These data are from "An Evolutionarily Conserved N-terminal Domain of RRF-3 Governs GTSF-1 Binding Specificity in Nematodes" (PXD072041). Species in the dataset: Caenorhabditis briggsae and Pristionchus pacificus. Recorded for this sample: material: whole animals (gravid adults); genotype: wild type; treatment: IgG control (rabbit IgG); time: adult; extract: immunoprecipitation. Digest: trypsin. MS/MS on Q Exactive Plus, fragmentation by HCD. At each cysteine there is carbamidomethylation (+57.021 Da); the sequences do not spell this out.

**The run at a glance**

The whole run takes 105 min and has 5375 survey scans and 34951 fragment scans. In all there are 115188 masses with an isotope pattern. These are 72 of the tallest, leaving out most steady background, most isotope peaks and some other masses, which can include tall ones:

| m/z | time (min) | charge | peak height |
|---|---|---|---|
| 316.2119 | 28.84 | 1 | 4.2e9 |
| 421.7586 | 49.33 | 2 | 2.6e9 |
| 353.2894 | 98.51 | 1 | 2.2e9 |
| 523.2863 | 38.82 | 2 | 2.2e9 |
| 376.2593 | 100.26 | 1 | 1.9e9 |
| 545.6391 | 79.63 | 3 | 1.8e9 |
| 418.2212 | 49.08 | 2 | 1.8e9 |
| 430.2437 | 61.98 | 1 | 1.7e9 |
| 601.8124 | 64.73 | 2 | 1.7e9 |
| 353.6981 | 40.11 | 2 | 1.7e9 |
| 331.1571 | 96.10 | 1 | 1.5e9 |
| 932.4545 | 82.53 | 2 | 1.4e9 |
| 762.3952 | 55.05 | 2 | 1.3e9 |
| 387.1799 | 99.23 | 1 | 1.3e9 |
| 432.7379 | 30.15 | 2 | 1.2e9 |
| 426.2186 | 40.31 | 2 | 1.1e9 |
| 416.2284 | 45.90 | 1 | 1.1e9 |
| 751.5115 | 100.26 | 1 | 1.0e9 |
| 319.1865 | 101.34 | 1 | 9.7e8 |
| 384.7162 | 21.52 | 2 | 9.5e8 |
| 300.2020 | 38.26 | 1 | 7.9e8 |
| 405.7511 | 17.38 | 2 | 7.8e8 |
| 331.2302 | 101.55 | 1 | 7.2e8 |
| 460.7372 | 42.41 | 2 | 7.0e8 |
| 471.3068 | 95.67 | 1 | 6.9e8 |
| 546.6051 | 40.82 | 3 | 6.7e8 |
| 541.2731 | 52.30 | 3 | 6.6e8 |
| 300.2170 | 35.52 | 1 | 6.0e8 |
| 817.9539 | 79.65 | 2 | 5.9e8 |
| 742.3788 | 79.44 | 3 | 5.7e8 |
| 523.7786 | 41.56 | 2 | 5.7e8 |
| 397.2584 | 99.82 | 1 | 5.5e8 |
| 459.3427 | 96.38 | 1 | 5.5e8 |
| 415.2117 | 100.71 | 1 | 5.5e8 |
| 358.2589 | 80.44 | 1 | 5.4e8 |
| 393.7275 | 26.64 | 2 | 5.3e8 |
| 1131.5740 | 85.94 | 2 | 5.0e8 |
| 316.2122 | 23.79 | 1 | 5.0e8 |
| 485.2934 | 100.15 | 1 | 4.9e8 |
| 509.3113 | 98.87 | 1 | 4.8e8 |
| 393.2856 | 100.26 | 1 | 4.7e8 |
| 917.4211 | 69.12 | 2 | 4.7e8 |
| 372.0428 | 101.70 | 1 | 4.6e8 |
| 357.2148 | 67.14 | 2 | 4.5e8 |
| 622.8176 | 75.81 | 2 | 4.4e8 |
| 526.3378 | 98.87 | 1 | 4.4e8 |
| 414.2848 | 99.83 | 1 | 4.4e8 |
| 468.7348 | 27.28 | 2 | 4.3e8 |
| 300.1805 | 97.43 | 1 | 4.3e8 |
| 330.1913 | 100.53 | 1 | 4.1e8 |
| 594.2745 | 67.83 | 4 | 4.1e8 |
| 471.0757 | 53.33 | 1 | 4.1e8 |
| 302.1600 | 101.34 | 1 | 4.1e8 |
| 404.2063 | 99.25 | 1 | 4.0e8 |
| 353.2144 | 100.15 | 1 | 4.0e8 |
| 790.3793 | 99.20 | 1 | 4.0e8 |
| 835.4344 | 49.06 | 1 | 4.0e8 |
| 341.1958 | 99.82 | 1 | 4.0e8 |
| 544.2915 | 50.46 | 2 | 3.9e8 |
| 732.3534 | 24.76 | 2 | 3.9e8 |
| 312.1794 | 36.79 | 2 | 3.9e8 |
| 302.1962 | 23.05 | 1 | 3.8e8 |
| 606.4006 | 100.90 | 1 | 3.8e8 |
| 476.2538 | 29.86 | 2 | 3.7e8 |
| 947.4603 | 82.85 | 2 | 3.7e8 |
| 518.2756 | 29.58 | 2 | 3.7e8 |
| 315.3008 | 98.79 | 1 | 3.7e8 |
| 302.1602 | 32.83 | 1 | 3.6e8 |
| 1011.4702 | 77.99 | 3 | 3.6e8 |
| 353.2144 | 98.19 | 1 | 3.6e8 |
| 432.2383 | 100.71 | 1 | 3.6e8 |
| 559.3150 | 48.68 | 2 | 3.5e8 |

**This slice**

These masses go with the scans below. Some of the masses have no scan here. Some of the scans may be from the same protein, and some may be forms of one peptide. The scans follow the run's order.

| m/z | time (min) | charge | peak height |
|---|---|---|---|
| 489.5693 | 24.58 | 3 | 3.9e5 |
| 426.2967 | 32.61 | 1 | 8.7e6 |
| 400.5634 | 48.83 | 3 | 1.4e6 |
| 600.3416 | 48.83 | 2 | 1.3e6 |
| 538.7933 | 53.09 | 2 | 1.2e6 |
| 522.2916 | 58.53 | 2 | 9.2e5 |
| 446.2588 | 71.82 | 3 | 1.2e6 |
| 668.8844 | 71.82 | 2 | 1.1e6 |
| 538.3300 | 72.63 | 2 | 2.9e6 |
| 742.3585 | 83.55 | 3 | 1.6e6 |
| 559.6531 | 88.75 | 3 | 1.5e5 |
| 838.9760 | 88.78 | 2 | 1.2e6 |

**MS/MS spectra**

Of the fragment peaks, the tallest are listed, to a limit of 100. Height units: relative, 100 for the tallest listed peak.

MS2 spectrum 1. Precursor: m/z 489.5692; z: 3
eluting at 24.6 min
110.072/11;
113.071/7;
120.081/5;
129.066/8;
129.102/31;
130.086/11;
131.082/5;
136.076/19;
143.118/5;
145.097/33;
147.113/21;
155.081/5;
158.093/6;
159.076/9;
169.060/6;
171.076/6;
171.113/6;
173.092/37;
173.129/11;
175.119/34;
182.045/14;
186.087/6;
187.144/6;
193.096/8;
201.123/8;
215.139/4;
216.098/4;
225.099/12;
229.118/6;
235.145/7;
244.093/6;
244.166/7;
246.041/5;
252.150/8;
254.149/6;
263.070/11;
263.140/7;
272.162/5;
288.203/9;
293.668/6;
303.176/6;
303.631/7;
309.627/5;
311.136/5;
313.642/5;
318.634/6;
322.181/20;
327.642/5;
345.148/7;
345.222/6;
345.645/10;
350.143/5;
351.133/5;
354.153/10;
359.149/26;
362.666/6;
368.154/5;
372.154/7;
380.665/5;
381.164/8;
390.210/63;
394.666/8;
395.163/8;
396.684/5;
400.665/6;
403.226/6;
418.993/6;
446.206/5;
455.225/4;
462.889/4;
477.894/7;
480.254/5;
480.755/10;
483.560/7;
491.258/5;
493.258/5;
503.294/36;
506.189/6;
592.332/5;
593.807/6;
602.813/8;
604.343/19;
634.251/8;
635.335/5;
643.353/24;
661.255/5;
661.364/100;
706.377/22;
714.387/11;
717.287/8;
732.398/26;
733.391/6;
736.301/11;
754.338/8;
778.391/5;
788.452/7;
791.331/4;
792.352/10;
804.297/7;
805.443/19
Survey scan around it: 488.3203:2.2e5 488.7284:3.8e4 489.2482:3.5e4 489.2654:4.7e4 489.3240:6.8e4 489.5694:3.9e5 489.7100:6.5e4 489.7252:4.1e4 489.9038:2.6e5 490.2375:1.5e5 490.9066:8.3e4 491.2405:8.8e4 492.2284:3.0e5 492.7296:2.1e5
Annotation:
- 129.066: int(AG)
- 131.082: int(GT-28)
- 145.097: int(TA-28)
- 155.081: int(TA-18)
- 158.093: y1-17
- 159.076: int(GT)
- 173.092: int(TA)
- 173.129: int(LS-28)
- 175.119: y1
- 187.144: int(TL-28)
- 201.123: int(LS)
- 215.139: int(TL)
- 216.098: int(SQ)
- 244.093: int(DQ)
- 252.150: y4^2
- 254.149: int(GTL-18)
- 263.070: b2
- 272.162: int(GTL)
- 293.668: y5-18^2
- 303.176: y2
- 322.181: y6-18^2
- 359.149: b6-18^2
- 368.154: b6^2
- 390.210: y3
- 394.666: b7-18^2
- 503.294: y4
- 506.189: b4
- 593.807: y11-18^2
- 602.813: y11^2
- 604.343: y5
- 634.251: b5
- 643.353: y6-18
- 661.364: y6
- 714.387: y7-18
- 717.287: b6-18
- 732.398: y7
Hits:
#1 DM(ox)KDQTAGTLSQR (99%)

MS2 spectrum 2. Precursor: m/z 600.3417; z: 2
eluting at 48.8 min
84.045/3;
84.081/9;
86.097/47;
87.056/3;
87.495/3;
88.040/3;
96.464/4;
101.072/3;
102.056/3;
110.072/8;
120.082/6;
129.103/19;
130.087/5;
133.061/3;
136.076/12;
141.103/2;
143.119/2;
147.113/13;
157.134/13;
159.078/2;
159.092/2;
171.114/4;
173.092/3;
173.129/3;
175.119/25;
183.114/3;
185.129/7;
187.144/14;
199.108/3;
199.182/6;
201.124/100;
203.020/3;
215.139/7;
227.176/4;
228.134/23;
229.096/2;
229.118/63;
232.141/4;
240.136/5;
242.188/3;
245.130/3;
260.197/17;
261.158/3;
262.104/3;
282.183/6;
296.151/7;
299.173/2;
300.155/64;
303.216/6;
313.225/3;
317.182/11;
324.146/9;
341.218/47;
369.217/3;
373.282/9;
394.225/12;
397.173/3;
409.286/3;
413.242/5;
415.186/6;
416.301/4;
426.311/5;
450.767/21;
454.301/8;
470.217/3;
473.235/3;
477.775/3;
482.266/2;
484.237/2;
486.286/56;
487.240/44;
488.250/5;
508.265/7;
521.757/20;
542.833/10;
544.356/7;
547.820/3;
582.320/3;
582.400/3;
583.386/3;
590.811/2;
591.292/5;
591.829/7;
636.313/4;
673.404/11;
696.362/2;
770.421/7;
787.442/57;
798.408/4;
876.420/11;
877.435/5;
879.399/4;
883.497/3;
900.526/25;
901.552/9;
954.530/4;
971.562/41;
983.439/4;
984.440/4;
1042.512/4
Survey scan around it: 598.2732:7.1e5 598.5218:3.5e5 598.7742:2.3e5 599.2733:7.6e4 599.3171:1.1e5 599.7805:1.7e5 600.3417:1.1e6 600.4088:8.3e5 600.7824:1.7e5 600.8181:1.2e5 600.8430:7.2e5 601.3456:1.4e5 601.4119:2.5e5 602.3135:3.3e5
Annotation:
- 84.045: imm E-18
- 84.081: imm K-17
- 86.097: imm L/I
- 87.056: imm N
- 88.040: a1
- 101.072: imm Q
- 102.056: imm E
- 157.134: int(IA-28)
- 175.119: y1
- 185.129: int(IA)
- 201.124: a2
- 228.134: int(IN)
- 229.118: b2
- 242.188: int(LK)
- 299.173: int(AIN)
- 300.155: b3
- 303.216: y2
- 394.225: y6^2
- 413.242: b4
- 416.301: y3
- 450.767: y7^2
- 477.775: y8-17^2
- 486.286: y8^2
- 542.833: y9^2
- 544.356: y4
- 591.829: p-17^2
- 673.404: y5
- 770.421: y6-17
- 787.442: y6
- 883.497: y7-17
- 900.526: y7
- 954.530: y8-17
- 971.562: y8
Hits:
#1 DIAINEQLKR (99%)

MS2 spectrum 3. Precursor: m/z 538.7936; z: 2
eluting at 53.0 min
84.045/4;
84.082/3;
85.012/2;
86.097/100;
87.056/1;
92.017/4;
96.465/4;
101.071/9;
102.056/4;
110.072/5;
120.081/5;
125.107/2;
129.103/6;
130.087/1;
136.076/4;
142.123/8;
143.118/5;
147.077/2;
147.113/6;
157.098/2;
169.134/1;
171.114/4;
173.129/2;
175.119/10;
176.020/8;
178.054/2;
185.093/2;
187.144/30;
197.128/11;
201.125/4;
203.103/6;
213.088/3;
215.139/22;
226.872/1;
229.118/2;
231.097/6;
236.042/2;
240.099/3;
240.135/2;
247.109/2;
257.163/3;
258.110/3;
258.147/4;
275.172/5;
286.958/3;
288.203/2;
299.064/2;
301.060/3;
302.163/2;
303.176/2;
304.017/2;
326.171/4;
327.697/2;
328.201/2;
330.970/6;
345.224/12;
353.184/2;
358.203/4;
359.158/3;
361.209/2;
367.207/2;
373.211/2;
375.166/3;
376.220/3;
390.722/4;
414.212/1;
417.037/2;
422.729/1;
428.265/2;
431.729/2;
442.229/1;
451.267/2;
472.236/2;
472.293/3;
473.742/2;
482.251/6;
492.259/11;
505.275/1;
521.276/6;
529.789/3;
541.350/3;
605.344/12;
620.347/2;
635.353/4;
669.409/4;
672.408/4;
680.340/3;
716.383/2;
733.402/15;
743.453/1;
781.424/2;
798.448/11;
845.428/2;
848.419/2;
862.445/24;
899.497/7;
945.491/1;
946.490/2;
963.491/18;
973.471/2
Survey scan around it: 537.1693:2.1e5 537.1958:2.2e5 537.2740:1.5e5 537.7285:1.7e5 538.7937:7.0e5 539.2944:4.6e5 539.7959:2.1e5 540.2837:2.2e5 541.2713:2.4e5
Annotation:
- 84.045: imm E-18
- 86.097: imm L/I
- 101.071: imm Q
- 102.056: imm E
- 143.118: int(GL-28)
- 171.114: int(GL)
- 175.119: y1
- 187.144: a2
- 197.128: b2-18
- 203.103: int(TE-28)
- 213.088: int(TE-18)
- 215.139: b2
- 231.097: int(TE)
- 240.099: int(EQ-18)
- 258.110: int(EQ)
- 288.203: y2
- 303.176: y5^2
- 326.171: b3-18
- 328.201: y3-17
- 345.224: y3
- 359.158: int(TEQ)
- 367.207: y6^2
- 428.265: y4-64
- 431.729: y7^2
- 472.236: b4
- 473.742: y8-17^2
- 482.251: y8^2
- 492.259: y4
- 529.789: p-18^2
- 605.344: y5
- 669.409: y6-64
- 716.383: y6-17
- 733.402: y6
- 798.448: y7-64
- 845.428: y7-17
- 862.445: y7
- 899.497: y8-64
- 945.491: y8-18
- 963.491: y8
Hits:
#1 ITEQLM(ox)GLR (99%)

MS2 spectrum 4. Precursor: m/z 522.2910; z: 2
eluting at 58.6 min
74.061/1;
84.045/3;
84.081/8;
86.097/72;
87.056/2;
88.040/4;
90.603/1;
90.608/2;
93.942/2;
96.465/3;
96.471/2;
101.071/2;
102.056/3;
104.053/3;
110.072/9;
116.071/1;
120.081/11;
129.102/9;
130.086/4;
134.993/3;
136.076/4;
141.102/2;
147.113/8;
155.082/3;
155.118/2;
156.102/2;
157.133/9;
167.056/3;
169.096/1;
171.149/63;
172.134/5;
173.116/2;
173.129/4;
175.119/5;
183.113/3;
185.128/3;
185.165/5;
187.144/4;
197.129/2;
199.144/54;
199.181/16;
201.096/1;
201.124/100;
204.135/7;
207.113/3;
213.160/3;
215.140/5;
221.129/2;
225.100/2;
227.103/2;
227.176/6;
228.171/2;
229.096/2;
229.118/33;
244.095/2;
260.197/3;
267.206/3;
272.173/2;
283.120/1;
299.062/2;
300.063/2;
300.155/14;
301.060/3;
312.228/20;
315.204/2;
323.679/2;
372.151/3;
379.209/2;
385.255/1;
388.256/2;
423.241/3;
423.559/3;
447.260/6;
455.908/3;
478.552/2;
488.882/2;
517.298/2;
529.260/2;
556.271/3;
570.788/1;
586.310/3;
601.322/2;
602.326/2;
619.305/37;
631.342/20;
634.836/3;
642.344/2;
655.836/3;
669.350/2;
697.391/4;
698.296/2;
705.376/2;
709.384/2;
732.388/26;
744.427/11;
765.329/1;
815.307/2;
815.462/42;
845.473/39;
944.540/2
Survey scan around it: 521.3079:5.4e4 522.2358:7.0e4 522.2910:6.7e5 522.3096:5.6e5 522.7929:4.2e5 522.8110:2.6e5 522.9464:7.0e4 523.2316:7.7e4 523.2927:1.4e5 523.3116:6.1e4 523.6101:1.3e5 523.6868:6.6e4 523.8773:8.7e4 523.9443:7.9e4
Compared with scan 2, the neutral mass is about 156.10 Da lighter. The peaks in common include that scan's b2 and b3. Moved by the same mass: scan 2's y2 to 147.113 (y1 here), y3 to 260.197 (y2 here), y4 to 388.256 (y3 here), y5 to 517.298 (y4 here), y6 to 631.342 (y5 here).
Annotation:
- 84.045: imm E-18
- 84.081: imm K-17
- 86.097: imm L/I
- 87.056: imm N
- 88.040: a1
- 101.071: imm Q
- 102.056: imm E
- 129.102: y1-18
- 130.086: y1-17
- 147.113: y1
- 201.124: a2
- 229.118: b2
- 260.197: y2
- 300.155: b3
- 372.151: int(NEQ)
- 388.256: y3
- 517.298: y4
- 631.342: y5
- 744.427: y6
- 815.462: y7
Hits:
#1 DIAINEQLK (99%)
Likely also present: VVLIGDSGVGK (2+, m/z 522.31): b2 199.144, y2 204.135, b3 312.228, y5 447.260, y7 619.305, y8 732.388, y9 845.473, y10 944.540

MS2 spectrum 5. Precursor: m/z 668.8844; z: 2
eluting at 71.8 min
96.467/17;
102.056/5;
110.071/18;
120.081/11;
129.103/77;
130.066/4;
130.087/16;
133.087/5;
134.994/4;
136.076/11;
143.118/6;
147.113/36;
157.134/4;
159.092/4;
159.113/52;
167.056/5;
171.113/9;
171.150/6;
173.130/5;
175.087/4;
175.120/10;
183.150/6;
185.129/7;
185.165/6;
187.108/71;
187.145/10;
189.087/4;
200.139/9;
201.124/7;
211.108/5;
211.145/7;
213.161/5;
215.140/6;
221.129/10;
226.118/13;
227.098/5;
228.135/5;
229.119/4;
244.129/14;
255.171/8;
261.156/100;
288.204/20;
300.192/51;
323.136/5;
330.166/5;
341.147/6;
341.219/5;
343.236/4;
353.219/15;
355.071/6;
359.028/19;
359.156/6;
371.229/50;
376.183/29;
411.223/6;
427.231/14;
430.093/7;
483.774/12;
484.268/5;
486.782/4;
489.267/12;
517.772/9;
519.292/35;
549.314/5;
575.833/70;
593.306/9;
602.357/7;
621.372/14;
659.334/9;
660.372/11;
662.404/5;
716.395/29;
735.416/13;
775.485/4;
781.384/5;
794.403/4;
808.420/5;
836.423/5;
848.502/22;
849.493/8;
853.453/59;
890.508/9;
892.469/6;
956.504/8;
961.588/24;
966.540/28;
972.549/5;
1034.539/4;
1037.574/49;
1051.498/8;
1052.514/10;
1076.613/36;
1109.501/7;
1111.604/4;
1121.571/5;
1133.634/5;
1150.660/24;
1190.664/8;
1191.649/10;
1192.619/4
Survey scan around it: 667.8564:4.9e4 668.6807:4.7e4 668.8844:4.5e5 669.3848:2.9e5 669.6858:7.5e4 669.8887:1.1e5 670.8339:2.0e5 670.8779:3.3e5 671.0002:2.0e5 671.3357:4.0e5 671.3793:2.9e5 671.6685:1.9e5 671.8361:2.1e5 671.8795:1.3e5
Annotation:
- 110.071: imm H
- 129.103: y1-18
- 130.087: y1-17
- 147.113: y1
- 157.134: int(IA-28)
- 159.113: a2
- 185.129: int(IA)
- 185.165: int(VI-28)
- 187.108: b2
- 200.139: int(NL-28)
- 201.124: int(ID-28)
- 213.161: int(VI)
- 228.135: int(NL)
- 229.119: int(ID)
- 244.129: y2-17
- 261.156: y2
- 300.192: b3
- 341.219: int(NLI)
- 343.236: a4
- 353.219: b4-18
- 359.156: y3-17
- 371.229: b4
- 376.183: y3
- 427.231: y7^2
- 483.774: y8^2
- 489.267: y4
- 519.292: y9^2
- 575.833: y10^2
- 602.357: y5
- 621.372: b6
- 660.372: p-17^2
- 716.395: y6
- 735.416: b7
- 836.423: y7-17
- 848.502: b8
- 853.453: y7
- 961.588: b9
- 966.540: y8
- 1037.574: y9
- 1076.613: b10
- 1133.634: y10-17
- 1150.660: y10
- 1190.664: b11
Hits:
#1 SVIALHNLIDNK (99%)

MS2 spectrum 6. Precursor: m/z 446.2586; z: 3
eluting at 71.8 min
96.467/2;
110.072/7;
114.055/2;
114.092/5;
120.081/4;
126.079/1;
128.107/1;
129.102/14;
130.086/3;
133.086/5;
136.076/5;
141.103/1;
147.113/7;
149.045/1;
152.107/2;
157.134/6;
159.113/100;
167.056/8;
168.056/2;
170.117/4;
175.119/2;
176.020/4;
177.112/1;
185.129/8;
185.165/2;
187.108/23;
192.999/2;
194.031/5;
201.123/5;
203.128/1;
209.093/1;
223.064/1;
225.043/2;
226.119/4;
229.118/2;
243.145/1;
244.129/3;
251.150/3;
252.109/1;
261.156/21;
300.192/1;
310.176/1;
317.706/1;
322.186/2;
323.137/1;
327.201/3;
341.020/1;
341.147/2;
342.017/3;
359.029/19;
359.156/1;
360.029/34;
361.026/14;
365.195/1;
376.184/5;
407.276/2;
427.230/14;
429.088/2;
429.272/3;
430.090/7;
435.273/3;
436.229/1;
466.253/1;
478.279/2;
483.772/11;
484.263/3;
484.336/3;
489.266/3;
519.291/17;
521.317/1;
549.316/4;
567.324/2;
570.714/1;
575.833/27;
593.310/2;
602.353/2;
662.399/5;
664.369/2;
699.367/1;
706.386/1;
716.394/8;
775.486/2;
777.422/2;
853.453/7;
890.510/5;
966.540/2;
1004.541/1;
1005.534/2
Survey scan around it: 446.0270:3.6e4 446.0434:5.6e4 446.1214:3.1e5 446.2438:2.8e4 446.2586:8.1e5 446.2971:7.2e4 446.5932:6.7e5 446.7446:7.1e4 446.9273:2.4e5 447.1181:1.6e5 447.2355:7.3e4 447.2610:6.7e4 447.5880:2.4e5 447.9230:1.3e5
Same neutral mass as scan 5, at another charge and at about the same time. Recurring here: that scan's y5, y6, y7, y7^2, y8, y8^2, y9^2 and y10^2.
Annotation:
- 110.072: imm H
- 129.102: y1-18
- 130.086: y1-17
- 147.113: y1
- 157.134: int(IA-28)
- 159.113: a2
- 185.129: int(IA)
- 187.108: b2
- 201.123: int(ID-28)
- 229.118: int(ID)
- 243.145: y2-18
- 244.129: y2-17
- 251.150: int(LH)
- 252.109: int(HN)
- 261.156: y2
- 300.192: b3
- 322.186: int(ALH)
- 359.156: y3-17
- 365.195: int(LHN)
- 376.184: y3
- 427.230: y7^2
- 435.273: int(IALH)
- 436.229: int(ALHN)
- 478.279: int(LHNL)
- 483.772: y8^2
- 489.266: y4
- 519.291: y9^2
- 567.324: y10-17^2
- 575.833: y10^2
- 602.353: y5
- 699.367: y6-17
- 716.394: y6
- 853.453: y7
- 966.540: y8
Hits:
#1 SVIALHNLIDNK (99%)

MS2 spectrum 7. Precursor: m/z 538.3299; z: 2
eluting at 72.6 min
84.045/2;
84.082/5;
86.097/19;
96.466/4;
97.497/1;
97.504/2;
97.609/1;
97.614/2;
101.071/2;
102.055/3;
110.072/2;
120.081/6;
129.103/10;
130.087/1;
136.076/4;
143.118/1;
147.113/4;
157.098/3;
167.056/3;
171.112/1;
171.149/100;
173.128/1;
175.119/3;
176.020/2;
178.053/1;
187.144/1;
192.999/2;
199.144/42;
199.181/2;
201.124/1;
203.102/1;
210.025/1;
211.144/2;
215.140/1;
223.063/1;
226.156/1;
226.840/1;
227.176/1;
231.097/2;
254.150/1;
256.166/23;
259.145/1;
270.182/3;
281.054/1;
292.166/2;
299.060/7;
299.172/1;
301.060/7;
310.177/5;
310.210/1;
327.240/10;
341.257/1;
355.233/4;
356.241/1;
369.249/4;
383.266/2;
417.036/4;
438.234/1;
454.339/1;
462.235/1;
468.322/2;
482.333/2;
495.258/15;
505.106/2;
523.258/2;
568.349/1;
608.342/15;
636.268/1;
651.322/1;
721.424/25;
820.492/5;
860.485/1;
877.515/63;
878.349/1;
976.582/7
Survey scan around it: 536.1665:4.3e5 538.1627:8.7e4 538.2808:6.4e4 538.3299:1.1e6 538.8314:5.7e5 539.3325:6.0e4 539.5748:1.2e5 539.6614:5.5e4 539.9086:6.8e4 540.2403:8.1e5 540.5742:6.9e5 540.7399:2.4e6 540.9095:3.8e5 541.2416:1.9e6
Annotation:
- 84.045: imm Q-17
- 84.082: imm K-17
- 86.097: imm L/I
- 101.071: imm Q
- 129.103: y1-18
- 130.087: y1-17
- 136.076: imm Y
- 143.118: int(LG-28)
- 147.113: y1
- 157.098: int(VG)
- 171.112: int(LG)
- 171.149: a2
- 199.144: b2
- 199.181: int(LL-28)
- 227.176: int(LL)
- 256.166: b3
- 270.182: int(GVL)
- 292.166: y2-18
- 299.172: int(LGQ)
- 310.177: y2
- 327.240: a4
- 355.233: b4
- 369.249: int(VGVL)
- 383.266: int(GVLL)
- 438.234: y3
- 462.235: int(LGQY)
- 468.322: b5
- 495.258: y4
- 608.342: y5
- 721.424: y6
- 820.492: y7
- 860.485: y8-17
- 877.515: y8
- 976.582: y9
Hits:
#1 VVGVLLGQYK (99%)

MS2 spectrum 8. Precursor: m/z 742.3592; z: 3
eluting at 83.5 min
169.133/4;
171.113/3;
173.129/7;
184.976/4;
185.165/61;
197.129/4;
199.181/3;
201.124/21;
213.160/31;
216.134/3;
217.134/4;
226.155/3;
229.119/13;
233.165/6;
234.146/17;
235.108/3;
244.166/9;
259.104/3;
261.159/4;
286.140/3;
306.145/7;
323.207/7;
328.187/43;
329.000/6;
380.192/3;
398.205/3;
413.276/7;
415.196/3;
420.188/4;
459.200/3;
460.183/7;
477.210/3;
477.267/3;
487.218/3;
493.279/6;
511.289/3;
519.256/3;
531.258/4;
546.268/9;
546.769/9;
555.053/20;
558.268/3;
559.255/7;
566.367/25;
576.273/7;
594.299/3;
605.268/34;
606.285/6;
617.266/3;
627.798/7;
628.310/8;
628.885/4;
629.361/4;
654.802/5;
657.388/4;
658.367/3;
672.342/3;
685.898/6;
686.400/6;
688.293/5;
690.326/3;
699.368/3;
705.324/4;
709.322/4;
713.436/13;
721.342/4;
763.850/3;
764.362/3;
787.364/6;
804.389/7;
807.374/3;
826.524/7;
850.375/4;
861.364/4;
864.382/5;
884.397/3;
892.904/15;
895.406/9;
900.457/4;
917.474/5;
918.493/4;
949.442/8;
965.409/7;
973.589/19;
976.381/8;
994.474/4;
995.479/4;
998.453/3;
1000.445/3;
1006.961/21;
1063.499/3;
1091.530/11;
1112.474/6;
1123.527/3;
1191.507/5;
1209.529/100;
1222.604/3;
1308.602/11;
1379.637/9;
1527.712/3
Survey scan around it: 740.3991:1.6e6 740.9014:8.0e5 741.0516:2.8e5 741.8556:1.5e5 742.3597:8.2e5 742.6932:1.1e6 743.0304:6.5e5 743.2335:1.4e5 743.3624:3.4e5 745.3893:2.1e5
Annotation:
- 169.133: int(VP-28)
- 171.113: int(IG)
- 185.165: a2
- 197.129: int(VP)
- 201.124: int(LD-28)
- 213.160: b2
- 216.134: y2-18
- 229.119: int(LD)
- 234.146: y2
- 235.108: int(SF)
- 259.104: int(GNS)
- 286.140: int(DIG)
- 306.145: int(SFA)
- 328.187: b3
- 420.188: int(NSFA)
- 477.267: y4
- 605.268: y10^2
- 654.802: y11^2
- 690.326: y12^2
- 699.368: b7
- 721.342: y6
- 763.850: y13^2
- 807.374: y14^2
- 850.375: y7
- 884.397: y16-17^2
- 892.904: y16^2
- 900.457: b9-17
- 917.474: b9
- 949.442: y17^2
- 965.409: y8
- 998.453: y18-17^2
- 1006.961: y18^2
- 1063.499: y19^2
- 1112.474: y9
- 1191.507: y10-18
- 1209.529: y10
- 1308.602: y11
- 1379.637: y12
Hits:
#1 VLDIGNSFAVPFDEDEKDSK (99%)

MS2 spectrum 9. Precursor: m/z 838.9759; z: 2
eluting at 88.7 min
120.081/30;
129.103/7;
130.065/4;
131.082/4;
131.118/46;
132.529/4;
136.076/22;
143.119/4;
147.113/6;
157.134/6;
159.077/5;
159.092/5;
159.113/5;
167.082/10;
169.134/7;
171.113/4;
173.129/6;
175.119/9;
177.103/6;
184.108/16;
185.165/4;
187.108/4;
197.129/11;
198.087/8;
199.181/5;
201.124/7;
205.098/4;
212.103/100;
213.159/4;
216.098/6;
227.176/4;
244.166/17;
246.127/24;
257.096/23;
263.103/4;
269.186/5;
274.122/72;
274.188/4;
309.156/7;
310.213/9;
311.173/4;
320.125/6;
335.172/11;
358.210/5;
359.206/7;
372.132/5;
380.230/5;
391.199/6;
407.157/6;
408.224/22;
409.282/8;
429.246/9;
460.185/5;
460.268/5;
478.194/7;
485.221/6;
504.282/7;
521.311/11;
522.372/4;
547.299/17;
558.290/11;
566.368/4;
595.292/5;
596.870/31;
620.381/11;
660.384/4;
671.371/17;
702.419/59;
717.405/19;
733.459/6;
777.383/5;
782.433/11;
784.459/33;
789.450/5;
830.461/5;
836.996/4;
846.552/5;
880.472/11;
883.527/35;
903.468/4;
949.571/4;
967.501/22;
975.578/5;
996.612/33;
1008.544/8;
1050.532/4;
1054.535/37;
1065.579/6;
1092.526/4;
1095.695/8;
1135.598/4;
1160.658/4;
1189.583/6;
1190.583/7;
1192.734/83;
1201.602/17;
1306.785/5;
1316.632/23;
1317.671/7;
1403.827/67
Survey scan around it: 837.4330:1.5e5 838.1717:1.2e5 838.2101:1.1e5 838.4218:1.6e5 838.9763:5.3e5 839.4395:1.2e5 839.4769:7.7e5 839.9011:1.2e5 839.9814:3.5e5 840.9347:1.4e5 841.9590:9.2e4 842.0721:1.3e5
Annotation:
- 129.103: y1-18
- 147.113: y1
- 169.134: int(PV-28)
- 184.108: int(PN-28)
- 185.165: int(VL-28)
- 197.129: int(PV)
- 199.181: int(II-28)
- 212.103: int(PN)
- 213.159: int(VL)
- 227.176: int(II)
- 244.166: y2
- 246.127: a2
- 274.122: b2
- 309.156: int(PNP)
- 310.213: int(PVL)
- 311.173: int(NPV)
- 358.210: y3
- 372.132: int(CPN)
- 408.224: int(PNPV)
- 409.282: int(PVLV)
- 429.246: y4
- 485.221: b4
- 521.311: int(PNPVL)
- 558.290: y5
- 596.870: y11^2
- 620.381: int(PNPVLV)
- 671.371: y6
- 702.419: y13^2
- 782.433: y14^2
- 784.459: y7
- 830.461: p-17^2
- 883.527: y8
- 996.612: y9
- 1192.734: y11
- 1306.785: y12
- 1403.827: y13
Hits:
#1 LCPNPVLVIIEANPK (99%)

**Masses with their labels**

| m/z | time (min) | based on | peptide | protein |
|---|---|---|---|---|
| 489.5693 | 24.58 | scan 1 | DM(ox)KDQTAGTLSQR | 26S proteasome non-ATPase regulatory subunit 7 (A0A2A6BKF4) |
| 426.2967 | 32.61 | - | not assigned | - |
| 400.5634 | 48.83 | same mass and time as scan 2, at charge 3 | DIAINEQLKR | 26S proteasome non-ATPase regulatory subunit 7 (A0A2A6BKF4) |
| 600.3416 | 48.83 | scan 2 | DIAINEQLKR | 26S proteasome non-ATPase regulatory subunit 7 (A0A2A6BKF4) |
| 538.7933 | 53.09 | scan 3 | ITEQLM(ox)GLR | 26S proteasome non-ATPase regulatory subunit 7 (A0A2A6BKF4) |
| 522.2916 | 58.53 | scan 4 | DIAINEQLK | 26S proteasome non-ATPase regulatory subunit 7 (A0A2A6BKF4) |
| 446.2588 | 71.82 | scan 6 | SVIALHNLIDNK | 26S proteasome non-ATPase regulatory subunit 7 (A0A2A6BKF4) |
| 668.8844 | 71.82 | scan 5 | SVIALHNLIDNK | 26S proteasome non-ATPase regulatory subunit 7 (A0A2A6BKF4) |
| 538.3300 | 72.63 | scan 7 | VVGVLLGQYK | 26S proteasome non-ATPase regulatory subunit 7 (A0A2A6BKF4) |
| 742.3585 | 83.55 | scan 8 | VLDIGNSFAVPFDEDEKDSK | 26S proteasome non-ATPase regulatory subunit 7 (A0A2A6BKF4) |
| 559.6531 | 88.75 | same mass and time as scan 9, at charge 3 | LCPNPVLVIIEANPK | 26S proteasome non-ATPase regulatory subunit 7 (A0A2A6BKF4) |
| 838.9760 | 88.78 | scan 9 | LCPNPVLVIIEANPK | 26S proteasome non-ATPase regulatory subunit 7 (A0A2A6BKF4) |

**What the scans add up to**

- Scans 1, 2, 3, 4, 5, 6, 7, 8 and 9: 8 peptides of 26S proteasome non-ATPase regulatory subunit 7 (WBGene00113219, A0A2A6BKF4, Pristionchus pacificus). These scans cover residues 67-76, 80-99, 138-162, 211-232 and 301-312 of its 345 residues.